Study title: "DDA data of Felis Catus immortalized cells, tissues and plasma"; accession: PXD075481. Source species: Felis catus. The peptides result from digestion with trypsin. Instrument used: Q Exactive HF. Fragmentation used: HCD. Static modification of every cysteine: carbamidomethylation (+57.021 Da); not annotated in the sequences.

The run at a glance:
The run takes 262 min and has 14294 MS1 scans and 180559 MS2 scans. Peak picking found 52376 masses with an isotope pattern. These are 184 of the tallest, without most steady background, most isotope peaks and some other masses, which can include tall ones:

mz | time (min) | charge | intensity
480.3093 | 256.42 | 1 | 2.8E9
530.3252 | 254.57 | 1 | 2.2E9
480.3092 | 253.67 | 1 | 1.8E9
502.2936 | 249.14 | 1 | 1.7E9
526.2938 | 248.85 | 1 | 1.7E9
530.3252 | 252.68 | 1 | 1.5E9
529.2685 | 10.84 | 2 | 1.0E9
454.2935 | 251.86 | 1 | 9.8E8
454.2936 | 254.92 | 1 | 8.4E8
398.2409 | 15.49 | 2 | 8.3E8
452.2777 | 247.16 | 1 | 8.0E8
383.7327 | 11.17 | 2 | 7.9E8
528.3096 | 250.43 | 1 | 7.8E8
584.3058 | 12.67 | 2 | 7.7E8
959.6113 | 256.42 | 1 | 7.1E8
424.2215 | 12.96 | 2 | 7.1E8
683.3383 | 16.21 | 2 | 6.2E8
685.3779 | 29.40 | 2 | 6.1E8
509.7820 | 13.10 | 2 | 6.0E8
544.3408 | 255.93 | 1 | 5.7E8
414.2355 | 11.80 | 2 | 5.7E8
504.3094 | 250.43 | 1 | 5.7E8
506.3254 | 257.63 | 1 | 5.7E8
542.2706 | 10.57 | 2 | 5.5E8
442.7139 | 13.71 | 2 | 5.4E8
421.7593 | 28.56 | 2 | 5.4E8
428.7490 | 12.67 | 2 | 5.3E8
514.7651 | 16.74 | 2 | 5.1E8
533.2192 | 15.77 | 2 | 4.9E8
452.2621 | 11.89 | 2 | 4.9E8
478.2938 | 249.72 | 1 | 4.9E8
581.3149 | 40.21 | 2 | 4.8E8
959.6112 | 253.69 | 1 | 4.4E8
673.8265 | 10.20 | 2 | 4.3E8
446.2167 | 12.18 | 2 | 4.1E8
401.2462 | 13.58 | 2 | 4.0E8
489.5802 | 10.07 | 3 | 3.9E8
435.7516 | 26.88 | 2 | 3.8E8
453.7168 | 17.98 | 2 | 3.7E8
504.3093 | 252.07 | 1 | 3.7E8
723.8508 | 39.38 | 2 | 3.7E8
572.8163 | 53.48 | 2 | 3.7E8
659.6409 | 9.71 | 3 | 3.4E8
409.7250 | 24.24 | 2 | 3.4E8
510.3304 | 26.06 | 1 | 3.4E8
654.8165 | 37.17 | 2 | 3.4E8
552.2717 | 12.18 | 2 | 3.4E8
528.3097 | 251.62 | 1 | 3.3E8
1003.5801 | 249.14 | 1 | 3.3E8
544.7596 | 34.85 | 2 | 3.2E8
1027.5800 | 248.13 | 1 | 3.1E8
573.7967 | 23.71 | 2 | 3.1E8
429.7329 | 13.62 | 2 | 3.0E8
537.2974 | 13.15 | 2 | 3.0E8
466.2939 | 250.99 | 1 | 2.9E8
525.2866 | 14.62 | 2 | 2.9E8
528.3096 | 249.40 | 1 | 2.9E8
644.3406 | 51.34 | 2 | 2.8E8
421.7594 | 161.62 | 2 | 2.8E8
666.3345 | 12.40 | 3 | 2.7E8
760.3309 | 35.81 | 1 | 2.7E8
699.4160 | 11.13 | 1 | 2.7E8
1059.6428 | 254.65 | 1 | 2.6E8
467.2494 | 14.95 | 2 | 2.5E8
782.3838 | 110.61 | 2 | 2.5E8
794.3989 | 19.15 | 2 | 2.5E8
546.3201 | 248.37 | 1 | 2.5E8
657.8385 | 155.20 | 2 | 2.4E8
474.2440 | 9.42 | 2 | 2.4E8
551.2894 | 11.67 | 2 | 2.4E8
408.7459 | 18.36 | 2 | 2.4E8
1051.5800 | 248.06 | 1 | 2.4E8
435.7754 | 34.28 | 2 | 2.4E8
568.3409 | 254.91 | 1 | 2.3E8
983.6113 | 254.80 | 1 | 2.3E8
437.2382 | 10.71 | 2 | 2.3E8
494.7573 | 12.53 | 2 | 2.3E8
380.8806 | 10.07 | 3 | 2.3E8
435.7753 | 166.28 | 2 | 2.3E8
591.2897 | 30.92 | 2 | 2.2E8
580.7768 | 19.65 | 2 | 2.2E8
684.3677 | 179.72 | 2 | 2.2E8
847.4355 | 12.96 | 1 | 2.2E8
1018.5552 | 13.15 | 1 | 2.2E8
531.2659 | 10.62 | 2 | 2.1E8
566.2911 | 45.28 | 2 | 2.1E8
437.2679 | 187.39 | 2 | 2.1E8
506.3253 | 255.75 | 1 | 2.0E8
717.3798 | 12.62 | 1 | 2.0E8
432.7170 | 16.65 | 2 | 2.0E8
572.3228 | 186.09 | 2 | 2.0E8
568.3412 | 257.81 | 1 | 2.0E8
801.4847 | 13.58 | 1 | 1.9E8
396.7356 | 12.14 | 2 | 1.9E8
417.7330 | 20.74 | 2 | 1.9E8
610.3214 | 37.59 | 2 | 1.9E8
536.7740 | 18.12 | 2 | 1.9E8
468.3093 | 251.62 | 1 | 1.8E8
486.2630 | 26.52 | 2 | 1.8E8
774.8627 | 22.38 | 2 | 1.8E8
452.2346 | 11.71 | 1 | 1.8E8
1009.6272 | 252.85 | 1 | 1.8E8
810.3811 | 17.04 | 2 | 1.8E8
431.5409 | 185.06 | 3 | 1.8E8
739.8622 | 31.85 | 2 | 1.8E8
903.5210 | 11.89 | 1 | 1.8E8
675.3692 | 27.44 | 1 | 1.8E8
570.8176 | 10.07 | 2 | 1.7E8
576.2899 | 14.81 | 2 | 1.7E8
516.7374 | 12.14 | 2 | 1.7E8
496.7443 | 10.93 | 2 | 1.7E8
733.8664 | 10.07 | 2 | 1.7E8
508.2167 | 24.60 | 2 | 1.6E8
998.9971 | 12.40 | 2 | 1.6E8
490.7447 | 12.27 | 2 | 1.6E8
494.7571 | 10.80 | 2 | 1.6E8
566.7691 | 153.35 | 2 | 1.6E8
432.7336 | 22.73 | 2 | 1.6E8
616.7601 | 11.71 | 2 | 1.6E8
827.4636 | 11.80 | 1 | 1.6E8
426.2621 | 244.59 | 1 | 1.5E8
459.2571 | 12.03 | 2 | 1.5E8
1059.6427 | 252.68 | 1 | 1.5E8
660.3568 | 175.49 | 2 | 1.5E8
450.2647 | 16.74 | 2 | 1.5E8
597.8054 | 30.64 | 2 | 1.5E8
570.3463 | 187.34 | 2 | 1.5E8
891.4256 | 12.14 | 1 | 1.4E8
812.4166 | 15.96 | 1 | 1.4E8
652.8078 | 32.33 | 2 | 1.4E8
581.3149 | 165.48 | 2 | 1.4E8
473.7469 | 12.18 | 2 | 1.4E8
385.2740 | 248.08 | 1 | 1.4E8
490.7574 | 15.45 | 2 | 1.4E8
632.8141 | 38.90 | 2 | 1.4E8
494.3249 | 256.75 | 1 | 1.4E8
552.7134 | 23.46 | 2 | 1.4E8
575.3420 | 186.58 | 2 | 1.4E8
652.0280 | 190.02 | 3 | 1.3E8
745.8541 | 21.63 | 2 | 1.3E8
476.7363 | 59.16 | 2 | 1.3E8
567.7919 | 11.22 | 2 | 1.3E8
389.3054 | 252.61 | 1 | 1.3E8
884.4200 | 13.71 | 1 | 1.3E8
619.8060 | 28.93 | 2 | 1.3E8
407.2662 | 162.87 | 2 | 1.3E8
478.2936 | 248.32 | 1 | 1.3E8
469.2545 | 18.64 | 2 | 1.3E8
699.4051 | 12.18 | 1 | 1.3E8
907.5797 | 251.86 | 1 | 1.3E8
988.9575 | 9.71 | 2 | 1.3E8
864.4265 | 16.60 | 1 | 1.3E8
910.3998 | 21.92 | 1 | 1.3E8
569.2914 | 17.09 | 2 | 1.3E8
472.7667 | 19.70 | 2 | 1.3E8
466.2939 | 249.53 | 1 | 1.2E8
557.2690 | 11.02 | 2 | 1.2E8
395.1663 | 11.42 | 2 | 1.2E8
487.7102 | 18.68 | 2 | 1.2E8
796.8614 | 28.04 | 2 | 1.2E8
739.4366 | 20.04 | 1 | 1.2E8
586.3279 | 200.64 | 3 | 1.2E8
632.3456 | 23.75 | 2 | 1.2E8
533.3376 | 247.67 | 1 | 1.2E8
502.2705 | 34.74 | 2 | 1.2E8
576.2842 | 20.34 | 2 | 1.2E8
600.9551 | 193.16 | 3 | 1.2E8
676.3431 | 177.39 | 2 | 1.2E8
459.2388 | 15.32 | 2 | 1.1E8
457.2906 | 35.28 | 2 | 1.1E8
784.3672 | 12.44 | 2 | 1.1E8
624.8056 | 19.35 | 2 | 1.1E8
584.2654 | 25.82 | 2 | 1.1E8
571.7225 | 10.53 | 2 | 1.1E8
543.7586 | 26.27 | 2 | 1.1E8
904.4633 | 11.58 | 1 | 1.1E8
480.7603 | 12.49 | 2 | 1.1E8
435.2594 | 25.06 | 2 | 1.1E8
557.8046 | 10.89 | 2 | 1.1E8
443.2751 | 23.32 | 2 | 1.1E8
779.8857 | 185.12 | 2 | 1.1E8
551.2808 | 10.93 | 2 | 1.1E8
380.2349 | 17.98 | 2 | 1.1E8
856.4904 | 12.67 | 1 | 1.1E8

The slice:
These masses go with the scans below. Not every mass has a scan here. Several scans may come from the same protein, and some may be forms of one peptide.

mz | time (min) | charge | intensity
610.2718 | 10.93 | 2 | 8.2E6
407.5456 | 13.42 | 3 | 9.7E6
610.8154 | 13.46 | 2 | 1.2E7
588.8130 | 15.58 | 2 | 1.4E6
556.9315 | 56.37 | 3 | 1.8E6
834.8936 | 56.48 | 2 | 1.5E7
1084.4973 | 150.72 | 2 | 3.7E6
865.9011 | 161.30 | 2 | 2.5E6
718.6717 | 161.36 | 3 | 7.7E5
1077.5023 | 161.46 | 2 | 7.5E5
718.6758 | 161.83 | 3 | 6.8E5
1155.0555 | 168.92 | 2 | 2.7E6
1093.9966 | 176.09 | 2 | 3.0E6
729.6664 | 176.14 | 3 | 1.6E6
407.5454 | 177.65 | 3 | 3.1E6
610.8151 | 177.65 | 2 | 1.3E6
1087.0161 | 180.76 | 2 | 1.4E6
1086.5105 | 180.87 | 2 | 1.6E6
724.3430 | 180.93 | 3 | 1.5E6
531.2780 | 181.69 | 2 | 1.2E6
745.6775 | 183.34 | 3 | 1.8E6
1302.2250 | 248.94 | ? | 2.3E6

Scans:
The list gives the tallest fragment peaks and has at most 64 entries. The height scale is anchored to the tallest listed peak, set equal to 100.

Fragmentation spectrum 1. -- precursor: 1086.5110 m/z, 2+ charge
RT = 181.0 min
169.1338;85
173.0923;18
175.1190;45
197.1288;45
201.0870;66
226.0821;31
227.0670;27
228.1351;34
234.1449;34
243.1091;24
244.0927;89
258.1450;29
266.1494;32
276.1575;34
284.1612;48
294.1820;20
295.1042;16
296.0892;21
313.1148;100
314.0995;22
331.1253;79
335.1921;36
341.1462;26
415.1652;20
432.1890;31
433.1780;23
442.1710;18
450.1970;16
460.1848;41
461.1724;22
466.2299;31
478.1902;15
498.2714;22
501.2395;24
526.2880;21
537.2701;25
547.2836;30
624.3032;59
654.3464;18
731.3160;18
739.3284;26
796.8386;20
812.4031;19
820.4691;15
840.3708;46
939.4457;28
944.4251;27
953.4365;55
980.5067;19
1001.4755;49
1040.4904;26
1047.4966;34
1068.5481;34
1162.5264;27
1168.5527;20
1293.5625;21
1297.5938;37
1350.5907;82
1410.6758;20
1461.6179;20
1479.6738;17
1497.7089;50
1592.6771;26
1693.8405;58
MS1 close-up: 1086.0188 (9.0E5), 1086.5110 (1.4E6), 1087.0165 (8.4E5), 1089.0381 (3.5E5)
Assignments:
234.1449,y2
335.1921,y3
466.2299,y4
537.2701,y5
624.3032,y6
739.3284,y7
840.3708,y8
939.4457,y9
1040.4904,y10
1168.5527,y11
1297.5938,y12
1410.6758,y13
1497.7089,y14
1693.8405,y16
244.0927,b2
331.1253,b3
478.1902,b4
226.0821,b2-H2O
227.0670,b2-NH3
313.1148,b3-H2O
314.0995,b3-NH3
460.1848,b4-H2O
450.1970,a4
169.1338,internal-PV-CO
197.1288,internal-PV
266.1494,internal-PVS-H2O
284.1612,internal-PVS
526.2880,internal-PVSLE
654.3464,internal-PVSLEQ
Sequences that fit:
1. QDSFPVSLEQTVTDSAMTSK as its M+1 isotope [0.99]

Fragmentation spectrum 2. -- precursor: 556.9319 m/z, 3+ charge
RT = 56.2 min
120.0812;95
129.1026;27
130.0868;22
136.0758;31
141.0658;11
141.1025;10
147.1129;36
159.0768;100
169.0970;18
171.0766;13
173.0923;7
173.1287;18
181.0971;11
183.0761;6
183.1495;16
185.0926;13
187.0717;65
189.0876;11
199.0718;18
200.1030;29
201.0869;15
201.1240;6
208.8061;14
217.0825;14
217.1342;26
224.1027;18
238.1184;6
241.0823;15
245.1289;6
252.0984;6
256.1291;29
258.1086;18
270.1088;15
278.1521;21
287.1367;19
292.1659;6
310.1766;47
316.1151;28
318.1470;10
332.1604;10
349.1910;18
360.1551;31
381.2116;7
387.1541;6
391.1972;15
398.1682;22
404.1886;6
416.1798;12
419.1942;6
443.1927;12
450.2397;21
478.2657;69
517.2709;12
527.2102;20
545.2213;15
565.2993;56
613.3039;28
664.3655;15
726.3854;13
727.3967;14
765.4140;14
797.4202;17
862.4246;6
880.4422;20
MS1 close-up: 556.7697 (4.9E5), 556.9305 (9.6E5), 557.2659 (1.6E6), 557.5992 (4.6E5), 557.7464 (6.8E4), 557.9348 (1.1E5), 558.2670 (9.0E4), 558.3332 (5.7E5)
Assignments:
147.1129,y1
310.1766,y2
381.2116,y3
478.2657,y4
565.2993,y5
664.3655,y6
765.4140,y7
880.4422,y8
217.0825,b2
416.1798,b4
545.2213,b5
129.1026,y1-H2O
130.0868,y1-NH3
292.1659,y2-H2O
862.4246,y8-H2O
199.0718,b2-H2O
270.1088,b3-H2O
398.1682,b4-H2O
527.2102,b5-H2O
189.0876,a2
141.0658,internal-SA-H2O
141.1025,internal-PA-CO
159.0768,internal-SA
169.0970,internal-PA
173.1287,internal-TV-CO
185.0926,internal-SP
200.1030,internal-AQ
201.1240,internal-TV
217.1342,internal-PF-CO
238.1184,internal-SPA-H2O
245.1289,internal-PF
256.1291,internal-SPA
258.1086,internal-QE
287.1367,internal-SAQ
332.1604,internal-PAY
360.1551,internal-PFD
419.1942,internal-SPAY
120.0812,imm. F
136.0758,imm. Y
Sequences that fit:
1. ESAQEPFDTVSPAYK [0.99]
Likely also present: DAEALYTAMK (2+, m/z 556.77): b2 187.0717, y2 278.1521, b3 316.1151, y3 349.1910, b4 387.1541, y4 450.2397, y5 613.3039, y6 726.3854, y7 797.4202

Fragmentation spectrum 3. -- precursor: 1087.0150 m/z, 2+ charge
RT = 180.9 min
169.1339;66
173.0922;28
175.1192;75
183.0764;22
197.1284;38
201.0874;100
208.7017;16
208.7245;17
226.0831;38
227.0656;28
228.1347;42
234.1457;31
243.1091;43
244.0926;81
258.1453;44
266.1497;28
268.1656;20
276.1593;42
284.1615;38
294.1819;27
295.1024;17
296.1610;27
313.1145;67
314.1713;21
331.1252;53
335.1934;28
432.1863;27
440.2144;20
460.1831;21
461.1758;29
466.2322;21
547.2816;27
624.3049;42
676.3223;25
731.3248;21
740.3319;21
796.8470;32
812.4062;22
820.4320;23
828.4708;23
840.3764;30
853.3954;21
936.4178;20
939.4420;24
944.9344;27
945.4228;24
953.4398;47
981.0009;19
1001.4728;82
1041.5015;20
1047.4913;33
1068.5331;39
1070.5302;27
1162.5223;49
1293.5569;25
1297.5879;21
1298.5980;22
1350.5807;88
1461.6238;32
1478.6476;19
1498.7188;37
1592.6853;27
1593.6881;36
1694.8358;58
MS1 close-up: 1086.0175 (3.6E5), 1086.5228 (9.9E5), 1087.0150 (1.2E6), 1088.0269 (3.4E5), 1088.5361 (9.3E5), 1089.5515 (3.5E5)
Assignments:
234.1457,y2
335.1934,y3
466.2322,y4
624.3049,y6
840.3764,y8
939.4420,y9
1297.5879,y12
244.0926,b2
331.1252,b3
226.0831,b2-H2O
227.0656,b2-NH3
313.1145,b3-H2O
460.1831,b4-H2O
461.1758,b4-NH3
266.1497,internal-PVS-H2O
284.1615,internal-PVS
1298.5980,y12 13C
Sequences that fit:
1. QDSFPVSLEQTVTDSAMTSK as its M+2 isotope [0.75]
2. QDSFPVSLEQ(deam)TVTDSAMTSK as its M+1 isotope [0.15]

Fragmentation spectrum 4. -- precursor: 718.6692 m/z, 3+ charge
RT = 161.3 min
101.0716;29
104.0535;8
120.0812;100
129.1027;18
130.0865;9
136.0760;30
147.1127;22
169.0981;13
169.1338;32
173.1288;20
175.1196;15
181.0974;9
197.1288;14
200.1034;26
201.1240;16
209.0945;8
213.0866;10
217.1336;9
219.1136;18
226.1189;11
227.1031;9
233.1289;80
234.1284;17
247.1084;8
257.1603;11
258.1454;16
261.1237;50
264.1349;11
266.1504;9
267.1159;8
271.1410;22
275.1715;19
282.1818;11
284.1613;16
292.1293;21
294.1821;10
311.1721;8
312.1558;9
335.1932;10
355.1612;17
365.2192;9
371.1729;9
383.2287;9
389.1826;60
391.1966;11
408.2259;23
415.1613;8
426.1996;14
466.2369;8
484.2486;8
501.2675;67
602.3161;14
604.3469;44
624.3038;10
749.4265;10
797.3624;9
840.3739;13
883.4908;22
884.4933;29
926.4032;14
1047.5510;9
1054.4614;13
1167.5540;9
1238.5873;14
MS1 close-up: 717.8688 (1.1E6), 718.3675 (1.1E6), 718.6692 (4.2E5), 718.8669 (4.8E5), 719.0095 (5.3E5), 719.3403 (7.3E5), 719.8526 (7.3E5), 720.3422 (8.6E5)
Assignments:
147.1127,y1
335.1932,y3
466.2369,y4
624.3038,y6
840.3739,y8
129.1027,y1-H2O
130.0865,y1-NH3
101.0716,imm. Q
104.0535,imm. M
120.0812,imm. F
Sequences that fit:
1. (pyro)-QDSFPVSLEQTVTDSAMTSK [0.90]
Likely also present: PYQYPALTPEQK (2+, m/z 717.87): b2 261.1237, y2 275.1715, b3 389.1826, y4 501.2675, y5 602.3161, y8 883.4908

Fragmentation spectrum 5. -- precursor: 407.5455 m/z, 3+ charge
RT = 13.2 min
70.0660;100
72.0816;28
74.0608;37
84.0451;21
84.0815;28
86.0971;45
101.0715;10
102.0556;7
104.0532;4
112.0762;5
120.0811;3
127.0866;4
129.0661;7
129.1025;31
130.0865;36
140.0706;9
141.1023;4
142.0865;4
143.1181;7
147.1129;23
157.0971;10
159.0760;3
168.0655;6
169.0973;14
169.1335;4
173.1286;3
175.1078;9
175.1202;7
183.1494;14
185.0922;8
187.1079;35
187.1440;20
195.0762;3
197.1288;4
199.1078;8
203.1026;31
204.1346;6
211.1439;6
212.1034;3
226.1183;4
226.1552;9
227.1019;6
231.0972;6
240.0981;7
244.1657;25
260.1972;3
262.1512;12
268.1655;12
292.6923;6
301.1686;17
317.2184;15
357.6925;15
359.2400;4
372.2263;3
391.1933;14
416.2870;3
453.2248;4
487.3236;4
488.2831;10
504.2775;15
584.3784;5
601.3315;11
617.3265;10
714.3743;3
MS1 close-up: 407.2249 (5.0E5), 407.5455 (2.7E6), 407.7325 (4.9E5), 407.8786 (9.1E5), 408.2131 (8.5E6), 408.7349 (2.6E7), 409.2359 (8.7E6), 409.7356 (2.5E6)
Assignments:
147.1129,y1
74.0608,y1^2
244.1657,y2
453.2248,y8^2
203.1026,b2
129.1025,y1-H2O
130.0865,y1-NH3
226.1552,y2-H2O
185.0922,b2-H2O
175.1078,a2
70.0660,imm. P
84.0451,imm. E-H2O
84.0815,imm. K-NH3
86.0971,imm. L/I
102.0556,imm. E
104.0532,imm. M
Sequences that fit:
1. TTISDKEAMPK [0.90]

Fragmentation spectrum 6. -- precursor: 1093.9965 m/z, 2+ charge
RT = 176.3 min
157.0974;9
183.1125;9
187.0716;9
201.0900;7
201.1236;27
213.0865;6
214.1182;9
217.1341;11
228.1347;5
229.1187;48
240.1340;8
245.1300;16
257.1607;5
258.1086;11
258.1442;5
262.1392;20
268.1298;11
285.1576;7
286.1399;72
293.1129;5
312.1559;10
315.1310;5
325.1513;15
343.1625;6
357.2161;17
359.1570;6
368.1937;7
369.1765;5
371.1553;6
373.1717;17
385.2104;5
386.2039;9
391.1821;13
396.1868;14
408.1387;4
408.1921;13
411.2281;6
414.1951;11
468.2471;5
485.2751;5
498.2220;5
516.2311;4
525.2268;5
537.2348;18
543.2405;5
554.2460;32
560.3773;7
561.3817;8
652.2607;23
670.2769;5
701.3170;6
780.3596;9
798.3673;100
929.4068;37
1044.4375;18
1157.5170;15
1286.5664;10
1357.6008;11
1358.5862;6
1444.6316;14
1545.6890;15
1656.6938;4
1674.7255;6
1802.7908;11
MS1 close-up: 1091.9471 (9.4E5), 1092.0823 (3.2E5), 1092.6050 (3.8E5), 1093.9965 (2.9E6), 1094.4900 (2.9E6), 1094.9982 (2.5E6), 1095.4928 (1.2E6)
Assignments:
262.1392,y2
391.1821,y3
554.2460,y4
701.3170,y5
798.3673,y6
929.4068,y7
1044.4375,y8
1157.5170,y9
1286.5664,y10
1357.6008,y11
1444.6316,y12
1545.6890,y13
1674.7255,y14
1802.7908,y16
229.1187,b2
286.1399,b3
385.2104,b4
373.1717,y3-H2O
780.3596,y6-H2O
1656.6938,y14-H2O
268.1298,b3-H2O
201.1236,a2
258.1442,a3
357.2161,a4
157.0974,internal-GV
187.0716,internal-EG
214.1182,internal-GVG
217.1341,internal-PF-CO
228.1347,internal-VGA
245.1300,internal-PF
258.1086,internal-GAE
285.1576,internal-GVGA
293.1129,internal-YE
343.1625,internal-EGVG
359.1570,internal-GAET
408.1387,internal-YED
408.1921,internal-PFY
537.2348,internal-PFYE
652.2607,internal-PFYED
Sequences that fit:
1. VEGVGAETSAELDMPFYEDK [0.99]

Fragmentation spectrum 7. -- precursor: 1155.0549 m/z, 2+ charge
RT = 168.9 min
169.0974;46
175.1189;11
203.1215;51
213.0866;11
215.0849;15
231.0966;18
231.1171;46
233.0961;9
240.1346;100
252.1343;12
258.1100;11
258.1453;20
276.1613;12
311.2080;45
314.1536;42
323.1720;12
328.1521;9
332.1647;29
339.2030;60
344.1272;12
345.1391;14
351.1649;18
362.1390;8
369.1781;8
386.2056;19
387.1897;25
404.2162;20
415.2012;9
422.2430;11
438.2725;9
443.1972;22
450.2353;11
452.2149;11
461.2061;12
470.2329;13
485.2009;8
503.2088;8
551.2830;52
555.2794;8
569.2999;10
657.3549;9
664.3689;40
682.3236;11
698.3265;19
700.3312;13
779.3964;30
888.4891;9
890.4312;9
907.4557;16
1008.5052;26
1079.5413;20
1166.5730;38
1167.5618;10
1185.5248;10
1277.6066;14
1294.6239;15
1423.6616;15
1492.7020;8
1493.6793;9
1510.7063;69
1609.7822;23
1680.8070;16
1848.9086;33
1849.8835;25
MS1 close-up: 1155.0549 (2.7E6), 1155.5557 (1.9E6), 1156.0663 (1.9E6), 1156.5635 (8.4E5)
Assignments:
404.2162,y3
551.2830,y4
664.3689,y5
779.3964,y6
907.4557,y7
1008.5052,y8
1079.5413,y9
1166.5730,y10
1294.6239,y11
1423.6616,y12
1510.7063,y13
1609.7822,y14
1680.8070,y15
1848.9086,y17
231.1171,b2
332.1647,b3
461.2061,b4
700.3312,b7
258.1453,y2-H2O
386.2056,y3-H2O
387.1897,y3-NH3
890.4312,y7-NH3
1277.6066,y11-NH3
1492.7020,y13-H2O
1493.6793,y13-NH3
314.1536,b3-H2O
443.1972,b4-H2O
682.3236,b7-H2O
203.1215,a2
169.0974,internal-PA
213.0866,internal-TE-H2O
215.0849,internal-MT-H2O
231.0966,internal-TE
233.0961,internal-MT
240.1346,internal-PAA
258.1100,internal-EQ
328.1521,internal-TEP
339.2030,internal-PAAV
344.1272,internal-MTE-H2O
345.1391,internal-SEQ
362.1390,internal-MTE
369.1781,internal-EPAA
555.2794,internal-PAAVSE
Sequences that fit:
1. VMTEPAAVSEQSATQDLFQEK [0.99]

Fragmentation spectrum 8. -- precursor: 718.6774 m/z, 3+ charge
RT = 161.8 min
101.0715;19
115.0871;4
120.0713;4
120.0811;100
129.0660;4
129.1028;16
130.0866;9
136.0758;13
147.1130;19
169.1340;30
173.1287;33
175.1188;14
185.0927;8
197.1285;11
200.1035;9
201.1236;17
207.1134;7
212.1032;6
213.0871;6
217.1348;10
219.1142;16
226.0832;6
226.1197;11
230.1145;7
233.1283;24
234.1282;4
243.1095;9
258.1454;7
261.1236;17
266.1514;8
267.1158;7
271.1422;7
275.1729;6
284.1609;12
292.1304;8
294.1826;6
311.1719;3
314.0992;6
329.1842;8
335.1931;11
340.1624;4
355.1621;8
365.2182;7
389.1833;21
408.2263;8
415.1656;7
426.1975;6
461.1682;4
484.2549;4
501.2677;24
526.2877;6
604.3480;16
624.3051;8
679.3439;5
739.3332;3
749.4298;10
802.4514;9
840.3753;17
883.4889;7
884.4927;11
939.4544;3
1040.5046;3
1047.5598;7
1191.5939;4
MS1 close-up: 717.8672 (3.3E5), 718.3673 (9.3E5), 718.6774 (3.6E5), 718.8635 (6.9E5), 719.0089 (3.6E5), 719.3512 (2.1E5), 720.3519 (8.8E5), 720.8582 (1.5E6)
The same precursor as scan 4. Recurring here: that scan's y1, y3, y6 and y8.
Assignments:
147.1130,y1
335.1931,y3
624.3051,y6
739.3332,y7
840.3753,y8
939.4544,y9
1040.5046,y10
314.0992,b3
461.1682,b4
129.1028,y1-H2O
130.0866,y1-NH3
266.1514,internal-PVS-H2O
284.1609,internal-PVS
311.1719,internal-QTV-H2O
329.1842,internal-QTV
526.2877,internal-PVSLE
101.0715,imm. Q
120.0811,imm. F
Sequences that fit:
1. (pyro)-QDSFPVSLEQTVTDSAMTSK [0.90]

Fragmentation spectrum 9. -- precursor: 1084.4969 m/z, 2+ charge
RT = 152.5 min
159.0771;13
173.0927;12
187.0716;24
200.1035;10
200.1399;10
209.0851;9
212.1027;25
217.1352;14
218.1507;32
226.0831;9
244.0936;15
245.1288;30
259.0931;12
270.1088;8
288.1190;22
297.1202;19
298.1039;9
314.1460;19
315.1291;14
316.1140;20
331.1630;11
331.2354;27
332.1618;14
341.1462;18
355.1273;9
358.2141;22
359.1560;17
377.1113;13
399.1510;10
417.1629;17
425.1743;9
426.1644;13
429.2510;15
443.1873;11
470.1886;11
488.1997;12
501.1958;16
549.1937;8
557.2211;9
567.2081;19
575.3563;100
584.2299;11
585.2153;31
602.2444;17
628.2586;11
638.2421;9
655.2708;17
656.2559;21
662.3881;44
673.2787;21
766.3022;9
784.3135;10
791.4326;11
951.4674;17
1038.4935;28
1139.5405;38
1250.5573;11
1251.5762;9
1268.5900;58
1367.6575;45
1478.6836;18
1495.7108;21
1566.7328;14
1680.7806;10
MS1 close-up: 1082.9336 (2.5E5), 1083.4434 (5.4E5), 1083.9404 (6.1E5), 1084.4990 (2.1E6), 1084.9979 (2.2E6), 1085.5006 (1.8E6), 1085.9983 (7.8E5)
Assignments:
218.1507,y2
331.2354,y3
575.3563,y5
662.3881,y6
791.4326,y7
951.4674,y8
1038.4935,y9
1139.5405,y10
1268.5900,y11
1367.6575,y12
1495.7108,y13
1566.7328,y14
1680.7806,y15
173.0927,b2
359.1560,b4
488.1997,b5
602.2444,b6
673.2787,b7
200.1399,y2-H2O
1478.6836,y13-NH3
212.1027,b3-H2O
341.1462,b4-H2O
470.1886,b5-H2O
584.2299,b6-H2O
585.2153,b6-NH3
655.2708,b7-H2O
656.2559,b7-NH3
784.3135,b8-NH3
331.1630,a4
159.0771,internal-TG
187.0716,internal-GE
200.1035,internal-AQ
217.1352,internal-PF-CO
226.0831,internal-EN-H2O
244.0936,internal-EN
245.1288,internal-PF
259.0931,internal-EE
270.1088,internal-TGE-H2O
288.1190,internal-TGE
297.1202,internal-ENA-H2O
298.1039,internal-GEE-H2O
314.1460,internal-NAQ
315.1291,internal-ENA
316.1140,internal-GEE
332.1618,internal-SPF
358.2141,internal-PFL
377.1113,internal-SCE
417.1629,internal-TGEE
429.2510,internal-PFLA
443.1873,internal-ENAQ
Sequences that fit:
1. ATGEENAQVETSCESPFLAK [0.99]

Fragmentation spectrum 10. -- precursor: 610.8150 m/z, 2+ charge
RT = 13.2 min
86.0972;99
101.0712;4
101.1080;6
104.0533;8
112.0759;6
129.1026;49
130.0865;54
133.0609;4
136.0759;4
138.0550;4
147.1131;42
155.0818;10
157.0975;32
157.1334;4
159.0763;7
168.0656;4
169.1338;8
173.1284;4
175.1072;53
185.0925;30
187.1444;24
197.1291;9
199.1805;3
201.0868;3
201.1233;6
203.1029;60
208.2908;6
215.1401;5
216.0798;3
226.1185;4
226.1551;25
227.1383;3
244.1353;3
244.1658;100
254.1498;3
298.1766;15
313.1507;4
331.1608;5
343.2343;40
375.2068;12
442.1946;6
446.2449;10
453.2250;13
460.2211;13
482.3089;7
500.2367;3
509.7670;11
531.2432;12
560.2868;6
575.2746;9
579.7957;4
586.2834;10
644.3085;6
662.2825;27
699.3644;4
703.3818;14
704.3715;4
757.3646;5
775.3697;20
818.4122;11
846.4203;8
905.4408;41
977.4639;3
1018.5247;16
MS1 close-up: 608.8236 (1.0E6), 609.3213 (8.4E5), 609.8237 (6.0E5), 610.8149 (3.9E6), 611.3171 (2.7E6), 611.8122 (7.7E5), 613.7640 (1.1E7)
Same neutral mass as scan 5, in a different charge state and at about the same time. Recurring here: that scan's b2, y1, y2 and y8^2.
Assignments:
147.1131,y1
244.1658,y2
375.2068,y3
446.2449,y4
703.3818,y6
818.4122,y7
905.4408,y8
453.2250,y8^2
1018.5247,y9
509.7670,y9^2
560.2868,y10^2
203.1029,b2
846.4203,b8
977.4639,b9
129.1026,y1-H2O
130.0865,y1-NH3
226.1551,y2-H2O
227.1383,y2-NH3
185.0925,b2-H2O
298.1766,b3-H2O
500.2367,b5-H2O
175.1072,a2
173.1284,internal-IS-CO
187.1444,internal-TI-CO
197.1291,internal-TI-H2O
201.0868,internal-EA
201.1233,internal-IS
215.1401,internal-TI
313.1507,internal-SDK-H2O
331.1608,internal-SDK
460.2211,internal-KEAM
86.0972,imm. L/I
101.1080,imm. K
104.0533,imm. M
Sequences that fit:
1. TTISDKEAMPK [0.99]

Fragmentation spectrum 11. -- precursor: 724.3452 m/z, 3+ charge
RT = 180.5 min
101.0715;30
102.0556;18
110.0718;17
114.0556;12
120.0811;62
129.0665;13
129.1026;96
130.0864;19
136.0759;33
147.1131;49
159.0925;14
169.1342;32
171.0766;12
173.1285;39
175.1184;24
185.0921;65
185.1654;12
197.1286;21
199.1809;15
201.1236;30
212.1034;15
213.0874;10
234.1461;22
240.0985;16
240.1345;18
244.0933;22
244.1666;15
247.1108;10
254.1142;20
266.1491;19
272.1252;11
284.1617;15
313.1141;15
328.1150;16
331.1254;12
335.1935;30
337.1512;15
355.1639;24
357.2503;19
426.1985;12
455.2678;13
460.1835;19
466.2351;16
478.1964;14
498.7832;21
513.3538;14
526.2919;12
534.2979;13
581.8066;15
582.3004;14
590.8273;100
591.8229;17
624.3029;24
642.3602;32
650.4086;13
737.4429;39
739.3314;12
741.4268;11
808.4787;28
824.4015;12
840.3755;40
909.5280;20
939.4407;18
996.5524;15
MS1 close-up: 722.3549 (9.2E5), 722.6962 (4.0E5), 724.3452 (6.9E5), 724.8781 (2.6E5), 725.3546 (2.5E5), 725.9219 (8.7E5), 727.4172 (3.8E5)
Compared with scan 8, this peptide measures about 17.00 Da heavier. Shared peaks include scan 8's y1, y3, y6, y7, y8 and y9.
Assignments:
147.1131,y1
234.1461,y2
335.1935,y3
466.2351,y4
624.3029,y6
739.3314,y7
840.3755,y8
939.4407,y9
244.0933,b2
331.1254,b3
478.1964,b4
129.1026,y1-H2O
130.0864,y1-NH3
159.0925,y3-H2O^2
313.1141,b3-H2O
460.1835,b4-H2O
101.0715,a1
266.1491,internal-PVS-H2O
284.1617,internal-PVS
526.2919,internal-PVSLE
102.0556,imm. E
120.0811,imm. F
Sequences that fit:
1. QDSFPVSLEQTVTDSAMTSK [0.99]

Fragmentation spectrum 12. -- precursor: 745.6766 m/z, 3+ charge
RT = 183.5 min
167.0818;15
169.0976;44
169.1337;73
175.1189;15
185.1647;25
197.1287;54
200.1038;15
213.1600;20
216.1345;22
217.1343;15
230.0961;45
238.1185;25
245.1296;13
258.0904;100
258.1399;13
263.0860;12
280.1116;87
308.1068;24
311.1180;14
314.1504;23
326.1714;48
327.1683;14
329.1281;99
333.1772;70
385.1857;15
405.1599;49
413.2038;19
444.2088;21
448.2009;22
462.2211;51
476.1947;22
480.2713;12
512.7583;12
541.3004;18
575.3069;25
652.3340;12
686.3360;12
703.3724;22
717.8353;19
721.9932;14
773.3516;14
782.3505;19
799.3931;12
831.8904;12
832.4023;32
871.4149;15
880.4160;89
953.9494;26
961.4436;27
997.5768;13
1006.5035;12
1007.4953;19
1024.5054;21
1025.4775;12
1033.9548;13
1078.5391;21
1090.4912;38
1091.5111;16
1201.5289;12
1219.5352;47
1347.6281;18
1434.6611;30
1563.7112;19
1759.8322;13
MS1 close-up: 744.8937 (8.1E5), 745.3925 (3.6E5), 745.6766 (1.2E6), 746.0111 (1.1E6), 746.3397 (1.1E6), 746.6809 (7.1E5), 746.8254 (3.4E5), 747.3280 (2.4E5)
Assignments:
333.1772,y3
462.2211,y4
575.3069,y5
832.4023,y7
961.4436,y8
1090.4912,y9
1219.5352,y10
1347.6281,y11
1434.6611,y12
717.8353,y12^2
1563.7112,y13
782.3505,y13^2
831.8904,y14^2
1759.8322,y15
880.4160,y15^2
953.9494,y16^2
1033.9548,y17^2
721.9932,y18^3
169.0976,b2
329.1281,b3
476.1947,b4
444.2088,y4-H2O
686.3360,y6-NH3
1201.5289,y10-H2O
773.3516,y13-H2O^2
871.4149,y15-H2O^2
311.1180,b3-H2O
448.2009,a4
169.1337,internal-PV-CO
197.1287,internal-PV
216.1345,internal-SK
217.1343,internal-FP-CO
230.0961,internal-PC-CO
245.1296,internal-FP
258.0904,internal-PC
280.1116,internal-CF-CO
308.1068,internal-CF
326.1714,internal-PVE
405.1599,internal-PCF
413.2038,internal-PVES
541.3004,internal-PVESK
Sequences that fit:
1. APCFPVESKEEEEQIEGEK [0.99]

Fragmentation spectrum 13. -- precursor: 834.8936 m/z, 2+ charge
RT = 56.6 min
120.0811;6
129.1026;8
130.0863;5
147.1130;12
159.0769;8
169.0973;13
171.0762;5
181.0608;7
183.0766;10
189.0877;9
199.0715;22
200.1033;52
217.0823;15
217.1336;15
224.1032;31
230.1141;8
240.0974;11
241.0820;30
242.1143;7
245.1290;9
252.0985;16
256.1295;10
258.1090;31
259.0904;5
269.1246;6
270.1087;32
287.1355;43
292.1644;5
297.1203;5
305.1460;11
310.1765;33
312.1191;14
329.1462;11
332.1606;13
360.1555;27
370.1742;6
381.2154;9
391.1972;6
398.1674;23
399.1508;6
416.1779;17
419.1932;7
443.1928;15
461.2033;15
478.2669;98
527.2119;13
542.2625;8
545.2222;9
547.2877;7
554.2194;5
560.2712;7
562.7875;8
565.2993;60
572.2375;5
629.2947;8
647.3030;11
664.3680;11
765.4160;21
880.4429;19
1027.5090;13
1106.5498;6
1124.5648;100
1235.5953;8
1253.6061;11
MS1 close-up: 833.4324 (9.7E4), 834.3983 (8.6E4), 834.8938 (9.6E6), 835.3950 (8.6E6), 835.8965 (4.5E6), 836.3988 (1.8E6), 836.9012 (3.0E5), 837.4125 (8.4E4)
Same neutral mass as scan 2, at another charge and at about the same time. Recurring here: scan 2's y1, y2, y3, y4, y5, y6, y7 and y8.
Assignments:
147.1130,y1
310.1765,y2
381.2154,y3
478.2669,y4
565.2993,y5
664.3680,y6
765.4160,y7
880.4429,y8
1027.5090,y9
1124.5648,y10
562.7875,y10^2
1253.6061,y11
217.0823,b2
416.1779,b4
545.2222,b5
129.1026,y1-H2O
130.0863,y1-NH3
292.1644,y2-H2O
547.2877,y5-H2O
1106.5498,y10-H2O
1235.5953,y11-H2O
199.0715,b2-H2O
270.1087,b3-H2O
398.1674,b4-H2O
399.1508,b4-NH3
527.2119,b5-H2O
189.0877,a2
159.0769,internal-SA
169.0973,internal-PA
200.1033,internal-AQ
217.1336,internal-PF-CO
230.1141,internal-QE-CO
240.0974,internal-QE-H2O
245.1290,internal-PF
256.1295,internal-SPA
258.1090,internal-QE
269.1246,internal-SAQ-H2O
287.1355,internal-SAQ
329.1462,internal-AQE
332.1606,internal-PAY
360.1555,internal-PFD
419.1932,internal-SPAY
461.2033,internal-PFDT
560.2712,internal-PFDTV
647.3030,internal-PFDTVS
120.0811,imm. F
Sequences that fit:
1. ESAQEPFDTVSPAYK [0.99]

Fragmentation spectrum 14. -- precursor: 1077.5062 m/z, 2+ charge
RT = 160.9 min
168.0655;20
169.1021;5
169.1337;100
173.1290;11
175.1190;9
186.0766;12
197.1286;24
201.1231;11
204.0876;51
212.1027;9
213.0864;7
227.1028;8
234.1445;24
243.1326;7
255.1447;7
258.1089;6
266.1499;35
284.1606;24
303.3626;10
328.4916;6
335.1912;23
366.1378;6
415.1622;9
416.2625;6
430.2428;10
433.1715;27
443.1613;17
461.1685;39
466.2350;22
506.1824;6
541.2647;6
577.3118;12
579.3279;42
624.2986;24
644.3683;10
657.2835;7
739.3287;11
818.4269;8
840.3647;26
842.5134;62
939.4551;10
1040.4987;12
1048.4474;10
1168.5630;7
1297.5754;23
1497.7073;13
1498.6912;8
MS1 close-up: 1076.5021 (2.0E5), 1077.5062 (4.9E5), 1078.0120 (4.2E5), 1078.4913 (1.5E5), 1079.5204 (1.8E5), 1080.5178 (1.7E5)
The same neutral mass as scan 4, at another charge and at about the same time. Shared peaks include that scan's y3, y4, y6 and y8.
Assignments:
234.1445,y2
335.1912,y3
466.2350,y4
624.2986,y6
739.3287,y7
840.3647,y8
939.4551,y9
1040.4987,y10
1168.5630,y11
1297.5754,y12
1497.7073,y14
461.1685,b4
657.2835,b6
443.1613,b4-H2O
433.1715,a4
266.1499,internal-PVS-H2O
284.1606,internal-PVS
Sequences that fit:
1. (pyro)-QDSFPVSLEQTVTDSAMTSK [0.99]

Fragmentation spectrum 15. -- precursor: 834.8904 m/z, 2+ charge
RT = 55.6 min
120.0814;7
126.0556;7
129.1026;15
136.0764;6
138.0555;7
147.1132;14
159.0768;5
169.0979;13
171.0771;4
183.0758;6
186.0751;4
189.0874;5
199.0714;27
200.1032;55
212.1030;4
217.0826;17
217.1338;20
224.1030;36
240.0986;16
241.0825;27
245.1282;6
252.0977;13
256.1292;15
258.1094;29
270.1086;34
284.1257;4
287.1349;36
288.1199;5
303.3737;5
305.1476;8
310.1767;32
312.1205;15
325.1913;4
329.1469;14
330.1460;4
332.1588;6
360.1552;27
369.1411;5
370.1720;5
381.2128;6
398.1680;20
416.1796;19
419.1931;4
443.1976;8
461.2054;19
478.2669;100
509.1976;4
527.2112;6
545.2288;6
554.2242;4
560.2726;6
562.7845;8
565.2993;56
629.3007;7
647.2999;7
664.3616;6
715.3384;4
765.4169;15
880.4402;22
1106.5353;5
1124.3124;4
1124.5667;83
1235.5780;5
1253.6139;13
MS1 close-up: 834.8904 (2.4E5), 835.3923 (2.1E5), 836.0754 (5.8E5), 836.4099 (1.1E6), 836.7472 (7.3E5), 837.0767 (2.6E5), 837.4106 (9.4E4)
Same precursor as scan 13. The peaks in common include scan 13's y4, y5, y6, y7, y8, y10, y10^2 and y11.
Assignments:
147.1132,y1
310.1767,y2
381.2128,y3
478.2669,y4
565.2993,y5
664.3616,y6
765.4169,y7
880.4402,y8
1124.5667,y10
562.7845,y10^2
1253.6139,y11
217.0826,b2
288.1199,b3
416.1796,b4
129.1026,y1-H2O
199.0714,b2-H2O
270.1086,b3-H2O
398.1680,b4-H2O
527.2112,b5-H2O
189.0874,a2
159.0768,internal-SA
169.0979,internal-PA
200.1032,internal-AQ
217.1338,internal-PF-CO
240.0986,internal-QE-H2O
245.1282,internal-PF
256.1292,internal-SPA
258.1094,internal-QE
287.1349,internal-SAQ
329.1469,internal-AQE
332.1588,internal-PAY
360.1552,internal-PFD
419.1931,internal-SPAY
461.2054,internal-PFDT
560.2726,internal-PFDTV
120.0814,imm. F
136.0764,imm. Y
Sequences that fit:
1. ESAQEPFDTVSPAYK [0.99]

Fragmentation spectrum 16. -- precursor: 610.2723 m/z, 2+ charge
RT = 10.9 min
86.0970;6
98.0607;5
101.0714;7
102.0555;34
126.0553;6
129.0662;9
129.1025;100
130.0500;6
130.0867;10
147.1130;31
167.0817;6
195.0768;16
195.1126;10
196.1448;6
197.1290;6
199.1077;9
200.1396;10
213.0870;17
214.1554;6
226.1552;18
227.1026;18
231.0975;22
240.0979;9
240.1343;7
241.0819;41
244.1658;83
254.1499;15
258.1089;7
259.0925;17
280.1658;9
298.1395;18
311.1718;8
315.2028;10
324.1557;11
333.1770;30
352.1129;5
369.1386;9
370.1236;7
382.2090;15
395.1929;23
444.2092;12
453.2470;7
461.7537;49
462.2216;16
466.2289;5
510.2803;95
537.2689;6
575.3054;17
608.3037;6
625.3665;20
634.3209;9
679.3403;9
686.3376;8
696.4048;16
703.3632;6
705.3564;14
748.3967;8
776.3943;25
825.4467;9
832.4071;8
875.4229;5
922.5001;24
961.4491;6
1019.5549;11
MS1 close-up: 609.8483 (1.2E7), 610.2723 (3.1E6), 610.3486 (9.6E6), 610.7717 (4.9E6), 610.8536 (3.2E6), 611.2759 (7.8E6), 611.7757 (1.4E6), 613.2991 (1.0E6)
Against scan 12, the neutral mass is about 1015.48 Da lighter. The peaks in common include scan 12's y3, y4, y5, y7 and y8.
Assignments:
147.1130,y1
333.1770,y3
462.2216,y4
575.3054,y5
703.3632,y6
832.4071,y7
961.4491,y8
259.0925,b2
129.1025,y1-H2O
130.0867,y1-NH3
444.2092,y4-H2O
686.3376,y6-NH3
241.0819,b2-H2O
370.1236,b3-H2O
102.0555,a1
231.0975,a2
86.0970,imm. L/I
101.0714,imm. Q
Sequences that fit:
1. EEEEQIEGEK [0.99]

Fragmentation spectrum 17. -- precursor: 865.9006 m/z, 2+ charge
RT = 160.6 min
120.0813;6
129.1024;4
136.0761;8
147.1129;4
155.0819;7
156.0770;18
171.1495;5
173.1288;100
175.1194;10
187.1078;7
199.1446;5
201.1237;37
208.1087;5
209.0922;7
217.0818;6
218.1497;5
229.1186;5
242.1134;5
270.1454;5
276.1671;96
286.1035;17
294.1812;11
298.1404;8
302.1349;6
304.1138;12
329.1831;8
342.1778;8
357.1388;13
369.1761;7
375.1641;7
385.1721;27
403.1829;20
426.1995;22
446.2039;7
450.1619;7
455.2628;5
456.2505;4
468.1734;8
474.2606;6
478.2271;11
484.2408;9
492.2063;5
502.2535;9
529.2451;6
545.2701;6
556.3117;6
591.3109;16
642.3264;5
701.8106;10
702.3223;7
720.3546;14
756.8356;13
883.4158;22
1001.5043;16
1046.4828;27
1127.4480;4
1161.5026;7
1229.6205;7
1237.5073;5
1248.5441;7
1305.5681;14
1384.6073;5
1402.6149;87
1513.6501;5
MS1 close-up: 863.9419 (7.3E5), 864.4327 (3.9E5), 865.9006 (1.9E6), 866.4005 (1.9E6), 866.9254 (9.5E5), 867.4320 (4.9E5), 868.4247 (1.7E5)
Assignments:
175.1194,y1
276.1671,y2
478.2271,y4
591.3109,y5
720.3546,y6
883.4158,y7
1046.4828,y8
1161.5026,y9
1248.5441,y10
1305.5681,y11
1402.6149,y12
701.8106,y12^2
201.1237,b2
329.1831,b3
1384.6073,y12-H2O
1513.6501,y13-NH3
756.8356,y13-H2O^2
173.1288,a2
155.0819,internal-PG
217.0818,internal-DT
242.1134,internal-PGS
286.1035,internal-SDT-H2O
304.1138,internal-SDT
357.1388,internal-PGSD
136.0761,imm. Y
Sequences that fit:
1. SIQPGSDYYELSDTR [0.99]

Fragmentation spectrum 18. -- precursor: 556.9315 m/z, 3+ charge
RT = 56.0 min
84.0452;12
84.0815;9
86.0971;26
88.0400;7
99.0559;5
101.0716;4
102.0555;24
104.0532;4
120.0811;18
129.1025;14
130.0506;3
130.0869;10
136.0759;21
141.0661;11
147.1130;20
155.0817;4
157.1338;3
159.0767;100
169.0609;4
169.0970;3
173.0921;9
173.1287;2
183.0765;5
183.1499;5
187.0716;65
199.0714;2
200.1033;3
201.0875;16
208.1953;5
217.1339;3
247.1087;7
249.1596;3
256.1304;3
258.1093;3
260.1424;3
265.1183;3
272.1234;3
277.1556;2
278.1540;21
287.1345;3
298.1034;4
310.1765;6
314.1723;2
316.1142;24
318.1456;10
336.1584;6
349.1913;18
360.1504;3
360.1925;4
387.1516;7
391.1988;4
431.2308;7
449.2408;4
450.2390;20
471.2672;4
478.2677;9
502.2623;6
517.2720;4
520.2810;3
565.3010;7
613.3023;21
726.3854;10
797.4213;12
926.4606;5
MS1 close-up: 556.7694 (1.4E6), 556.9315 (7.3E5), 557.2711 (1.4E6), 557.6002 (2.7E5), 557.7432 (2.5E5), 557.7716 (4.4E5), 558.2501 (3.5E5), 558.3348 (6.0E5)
Same neutral mass as scan 13, at another charge. Recurring here: that scan's y1, y2, y4 and y5.
Assignments:
147.1130,y1
310.1765,y2
478.2677,y4
565.3010,y5
129.1025,y1-H2O
130.0869,y1-NH3
199.0714,b2-H2O
102.0555,a1
84.0452,imm. E-H2O
84.0815,imm. K-NH3
88.0400,imm. D
101.0716,imm. Q
120.0811,imm. F
136.0759,imm. Y
Sequences that fit:
1. ESAQEPFDTVSPAYK [0.90]
Likely also present: DAEALYTAMK (2+, m/z 556.77): b2 187.0716, y2 278.1540, b3 316.1142, y3 349.1913, b4 387.1516, y4 450.2390, y5 613.3023, y6 726.3854, y7 797.4213, y8 926.4606

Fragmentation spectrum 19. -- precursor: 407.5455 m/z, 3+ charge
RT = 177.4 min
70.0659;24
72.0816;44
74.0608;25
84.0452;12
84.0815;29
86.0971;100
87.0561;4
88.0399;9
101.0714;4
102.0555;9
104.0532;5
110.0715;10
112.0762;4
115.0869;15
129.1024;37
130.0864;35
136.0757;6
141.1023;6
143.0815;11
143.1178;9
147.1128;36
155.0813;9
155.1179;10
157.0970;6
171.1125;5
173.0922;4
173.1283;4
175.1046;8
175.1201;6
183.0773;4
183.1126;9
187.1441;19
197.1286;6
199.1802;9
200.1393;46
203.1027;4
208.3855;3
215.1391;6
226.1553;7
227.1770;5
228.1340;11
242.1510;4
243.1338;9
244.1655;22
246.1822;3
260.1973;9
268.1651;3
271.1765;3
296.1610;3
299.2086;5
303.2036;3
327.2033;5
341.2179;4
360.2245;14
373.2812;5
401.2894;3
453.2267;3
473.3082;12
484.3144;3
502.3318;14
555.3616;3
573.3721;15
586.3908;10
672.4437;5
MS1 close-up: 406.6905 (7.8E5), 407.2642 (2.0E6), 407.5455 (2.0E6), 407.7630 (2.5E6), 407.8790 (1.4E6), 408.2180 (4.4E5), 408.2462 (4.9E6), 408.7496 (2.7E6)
The same precursor as scan 5, but 164 min later. Recurring here: that scan's b2, y1, y1^2, y2 and y8^2.
Assignments:
147.1128,y1
74.0608,y1^2
244.1655,y2
453.2267,y8^2
203.1027,b2
129.1024,y1-H2O
130.0864,y1-NH3
226.1553,y2-H2O
70.0659,imm. P
84.0452,imm. E-H2O
84.0815,imm. K-NH3
86.0971,imm. L/I
88.0399,imm. D
102.0555,imm. E
104.0532,imm. M
Sequences that fit:
1. TTISDKEAMPK [0.90]
Likely also present: NIILGGVK (2+, m/z 407.26): b2 228.1340, y2 246.1822, y3 303.2036, b3 341.2179, y4 360.2245, y5 473.3082, y6 586.3908

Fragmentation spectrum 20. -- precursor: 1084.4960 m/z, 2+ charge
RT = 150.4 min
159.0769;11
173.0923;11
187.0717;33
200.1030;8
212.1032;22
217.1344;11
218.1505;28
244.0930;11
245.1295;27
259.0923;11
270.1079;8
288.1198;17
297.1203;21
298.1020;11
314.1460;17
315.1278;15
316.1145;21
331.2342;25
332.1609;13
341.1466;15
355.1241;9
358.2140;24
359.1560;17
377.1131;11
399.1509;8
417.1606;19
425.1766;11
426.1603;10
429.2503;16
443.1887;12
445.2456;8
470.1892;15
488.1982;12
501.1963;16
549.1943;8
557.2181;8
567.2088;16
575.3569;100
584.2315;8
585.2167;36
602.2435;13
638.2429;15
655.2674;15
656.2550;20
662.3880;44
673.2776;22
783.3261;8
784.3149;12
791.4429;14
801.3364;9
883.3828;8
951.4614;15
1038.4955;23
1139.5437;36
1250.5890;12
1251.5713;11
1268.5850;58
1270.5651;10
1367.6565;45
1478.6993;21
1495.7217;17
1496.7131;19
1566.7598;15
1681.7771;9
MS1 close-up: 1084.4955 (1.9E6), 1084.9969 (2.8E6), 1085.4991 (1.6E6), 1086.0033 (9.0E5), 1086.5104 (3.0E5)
The same precursor as scan 9, but 2 min earlier. Shared peaks include that scan's y6, y8, y9, y10, y11, y12, y13 and y14.
Assignments:
218.1505,y2
331.2342,y3
575.3569,y5
662.3880,y6
951.4614,y8
1038.4955,y9
1139.5437,y10
1268.5850,y11
1367.6565,y12
1495.7217,y13
1566.7598,y14
173.0923,b2
359.1560,b4
488.1982,b5
602.2435,b6
673.2776,b7
801.3364,b8
1478.6993,y13-NH3
212.1032,b3-H2O
341.1466,b4-H2O
470.1892,b5-H2O
584.2315,b6-H2O
585.2167,b6-NH3
655.2674,b7-H2O
656.2550,b7-NH3
783.3261,b8-H2O
784.3149,b8-NH3
883.3828,b9-NH3
159.0769,internal-TG
187.0717,internal-GE
200.1030,internal-AQ
217.1344,internal-PF-CO
244.0930,internal-EN
245.1295,internal-PF
259.0923,internal-EE
270.1079,internal-TGE-H2O
288.1198,internal-TGE
297.1203,internal-ENA-H2O
298.1020,internal-GEE-H2O
314.1460,internal-NAQ
315.1278,internal-ENA
316.1145,internal-GEE
332.1609,internal-SPF
358.2140,internal-PFL
377.1131,internal-SCE
417.1606,internal-TGEE
429.2503,internal-PFLA
443.1887,internal-ENAQ
445.2456,internal-SPFL
1496.7131,y13 13C
Sequences that fit:
1. ATGEENAQVETSCESPFLAK [0.99]

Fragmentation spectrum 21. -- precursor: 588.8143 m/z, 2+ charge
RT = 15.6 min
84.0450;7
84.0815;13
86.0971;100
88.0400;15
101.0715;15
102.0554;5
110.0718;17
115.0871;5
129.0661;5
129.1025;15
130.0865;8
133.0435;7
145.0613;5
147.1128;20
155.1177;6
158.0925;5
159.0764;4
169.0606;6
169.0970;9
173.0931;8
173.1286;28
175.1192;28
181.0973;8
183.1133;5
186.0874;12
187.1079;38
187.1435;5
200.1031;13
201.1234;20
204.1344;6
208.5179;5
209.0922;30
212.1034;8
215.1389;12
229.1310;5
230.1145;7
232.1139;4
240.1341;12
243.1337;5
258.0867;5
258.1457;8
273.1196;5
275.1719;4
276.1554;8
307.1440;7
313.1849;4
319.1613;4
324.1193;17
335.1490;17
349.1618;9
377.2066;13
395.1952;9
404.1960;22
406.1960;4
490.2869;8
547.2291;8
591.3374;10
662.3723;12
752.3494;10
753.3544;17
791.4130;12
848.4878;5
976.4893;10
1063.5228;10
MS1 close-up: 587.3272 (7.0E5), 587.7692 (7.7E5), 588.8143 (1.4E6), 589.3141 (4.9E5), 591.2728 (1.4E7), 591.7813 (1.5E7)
Assignments:
147.1128,y1
276.1554,y2
377.2066,y3
490.2869,y4
591.3374,y5
662.3723,y6
791.4130,y7
976.4893,y9
1063.5228,y10
201.1234,b2
258.1457,b3
129.1025,y1-H2O
130.0865,y1-NH3
183.1133,b2-H2O
240.1341,b3-H2O
173.1286,a2
273.1196,internal-SGQ
84.0450,imm. E-H2O
84.0815,imm. K-NH3
86.0971,imm. L/I
101.0715,imm. Q
102.0554,imm. E
Sequences that fit:
1. LSGQEATLTEK [0.99]

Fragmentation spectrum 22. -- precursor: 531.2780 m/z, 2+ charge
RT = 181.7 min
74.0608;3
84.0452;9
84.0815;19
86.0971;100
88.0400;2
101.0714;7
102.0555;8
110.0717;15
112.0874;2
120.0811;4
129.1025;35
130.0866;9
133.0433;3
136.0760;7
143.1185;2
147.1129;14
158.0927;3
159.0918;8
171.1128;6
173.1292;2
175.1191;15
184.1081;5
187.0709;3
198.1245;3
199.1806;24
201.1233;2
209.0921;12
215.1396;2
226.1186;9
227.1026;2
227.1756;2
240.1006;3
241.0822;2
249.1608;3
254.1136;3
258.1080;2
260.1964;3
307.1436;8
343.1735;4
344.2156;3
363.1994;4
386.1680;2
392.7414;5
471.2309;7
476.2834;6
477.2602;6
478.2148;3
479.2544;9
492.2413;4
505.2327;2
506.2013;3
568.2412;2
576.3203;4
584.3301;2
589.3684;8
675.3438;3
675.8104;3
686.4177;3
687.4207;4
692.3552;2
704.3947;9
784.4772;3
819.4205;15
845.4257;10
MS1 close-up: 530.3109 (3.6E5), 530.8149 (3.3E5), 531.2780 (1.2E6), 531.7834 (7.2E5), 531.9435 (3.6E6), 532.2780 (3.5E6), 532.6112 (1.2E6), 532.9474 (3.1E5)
Assignments:
175.1191,y1
476.2834,y4
589.3684,y5
704.3947,y6
819.4205,y7
158.0927,y1-NH3
226.1186,b2-NH3
74.0608,imm. T
84.0815,imm. K-NH3
86.0971,imm. L/I
88.0400,imm. D
112.0874,imm. R-NH3
Sequences that fit:
1. NKDDLTLSR [0.98]

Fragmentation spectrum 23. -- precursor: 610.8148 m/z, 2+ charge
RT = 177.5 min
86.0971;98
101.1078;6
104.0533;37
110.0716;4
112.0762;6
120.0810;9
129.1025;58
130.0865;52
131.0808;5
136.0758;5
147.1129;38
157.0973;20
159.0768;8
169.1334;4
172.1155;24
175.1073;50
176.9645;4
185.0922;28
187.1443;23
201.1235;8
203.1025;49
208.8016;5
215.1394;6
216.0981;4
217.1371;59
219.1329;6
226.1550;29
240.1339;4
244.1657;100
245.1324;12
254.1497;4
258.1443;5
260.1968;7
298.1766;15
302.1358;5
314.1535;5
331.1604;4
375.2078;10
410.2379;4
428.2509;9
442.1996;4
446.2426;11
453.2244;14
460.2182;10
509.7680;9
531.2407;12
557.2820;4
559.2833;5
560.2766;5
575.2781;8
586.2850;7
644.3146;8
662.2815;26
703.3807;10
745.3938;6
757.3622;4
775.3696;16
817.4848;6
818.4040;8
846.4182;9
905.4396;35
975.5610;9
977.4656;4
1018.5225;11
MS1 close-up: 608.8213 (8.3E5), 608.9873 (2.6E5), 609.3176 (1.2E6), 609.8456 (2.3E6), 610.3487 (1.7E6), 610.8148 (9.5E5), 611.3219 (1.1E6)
The same neutral mass as scan 5, at another charge, but 164 min later. The peaks in common include scan 5's b2, y1, y2 and y8^2.
Assignments:
147.1129,y1
244.1657,y2
375.2078,y3
446.2426,y4
575.2781,y5
703.3807,y6
818.4040,y7
905.4396,y8
453.2244,y8^2
1018.5225,y9
509.7680,y9^2
203.1025,b2
846.4182,b8
977.4656,b9
129.1025,y1-H2O
130.0865,y1-NH3
226.1550,y2-H2O
557.2820,y5-H2O
185.0922,b2-H2O
298.1766,b3-H2O
757.3622,b7-H2O
175.1073,a2
187.1443,internal-TI-CO
201.1235,internal-IS
215.1394,internal-TI
240.1339,internal-KE-H2O
258.1443,internal-KE
331.1604,internal-SDK
86.0971,imm. L/I
101.1078,imm. K
104.0533,imm. M
Sequences that fit:
1. TTISDKEAMPK [0.99]

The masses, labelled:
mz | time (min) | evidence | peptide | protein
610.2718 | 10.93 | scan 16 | EEEEQIEGEK | MAP2
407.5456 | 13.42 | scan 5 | TTISDKEAMPK | MAP2
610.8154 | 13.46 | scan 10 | TTISDKEAMPK | MAP2
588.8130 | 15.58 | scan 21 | LSGQEATLTEK | MAP2
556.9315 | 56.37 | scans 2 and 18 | ESAQEPFDTVSPAYK | MAP2
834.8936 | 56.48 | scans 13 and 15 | ESAQEPFDTVSPAYK | MAP2
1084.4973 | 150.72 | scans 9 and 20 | ATGEENAQVETSCESPFLAK | MAP2
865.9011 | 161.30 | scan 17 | SIQPGSDYYELSDTR | MAP2
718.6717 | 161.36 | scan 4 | (pyro)-QDSFPVSLEQTVTDSAMTSK | MAP2
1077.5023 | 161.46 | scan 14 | (pyro)-QDSFPVSLEQTVTDSAMTSK | MAP2
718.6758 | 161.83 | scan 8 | (pyro)-QDSFPVSLEQTVTDSAMTSK | MAP2
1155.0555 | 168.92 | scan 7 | VMTEPAAVSEQSATQDLFQEK | MAP2
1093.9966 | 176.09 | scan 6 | VEGVGAETSAELDMPFYEDK | MAP2
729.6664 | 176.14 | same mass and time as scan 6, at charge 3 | VEGVGAETSAELDMPFYEDK | MAP2
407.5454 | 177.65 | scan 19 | TTISDKEAMPK | MAP2
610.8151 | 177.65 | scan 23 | TTISDKEAMPK | MAP2
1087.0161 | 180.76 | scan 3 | QDSFPVSLEQTVTDSAMTSK as its M+2 isotope (uncertain) | MAP2
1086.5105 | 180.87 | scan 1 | QDSFPVSLEQTVTDSAMTSK as its M+1 isotope | MAP2
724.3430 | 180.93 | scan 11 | QDSFPVSLEQTVTDSAMTSK | MAP2
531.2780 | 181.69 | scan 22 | NKDDLTLSR | MAP2
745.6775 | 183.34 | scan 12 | APCFPVESKEEEEQIEGEK | MAP2
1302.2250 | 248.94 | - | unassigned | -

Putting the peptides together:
- Scans 1, 2, 3, 4, 5, 6, 7, 8, 9, 10, 11, 12, 13, 14, 15, 16, 17, 18, 19, 20, 21, 22 and 23: 11 peptides of Microtubule-associated protein (MAP2, A0ABI7YUH5). These scans cover residues 591-601, 611-621, 661-680, 685-705, 713-732, 751-780, 843-851 and 922-960 of its 2001 residues.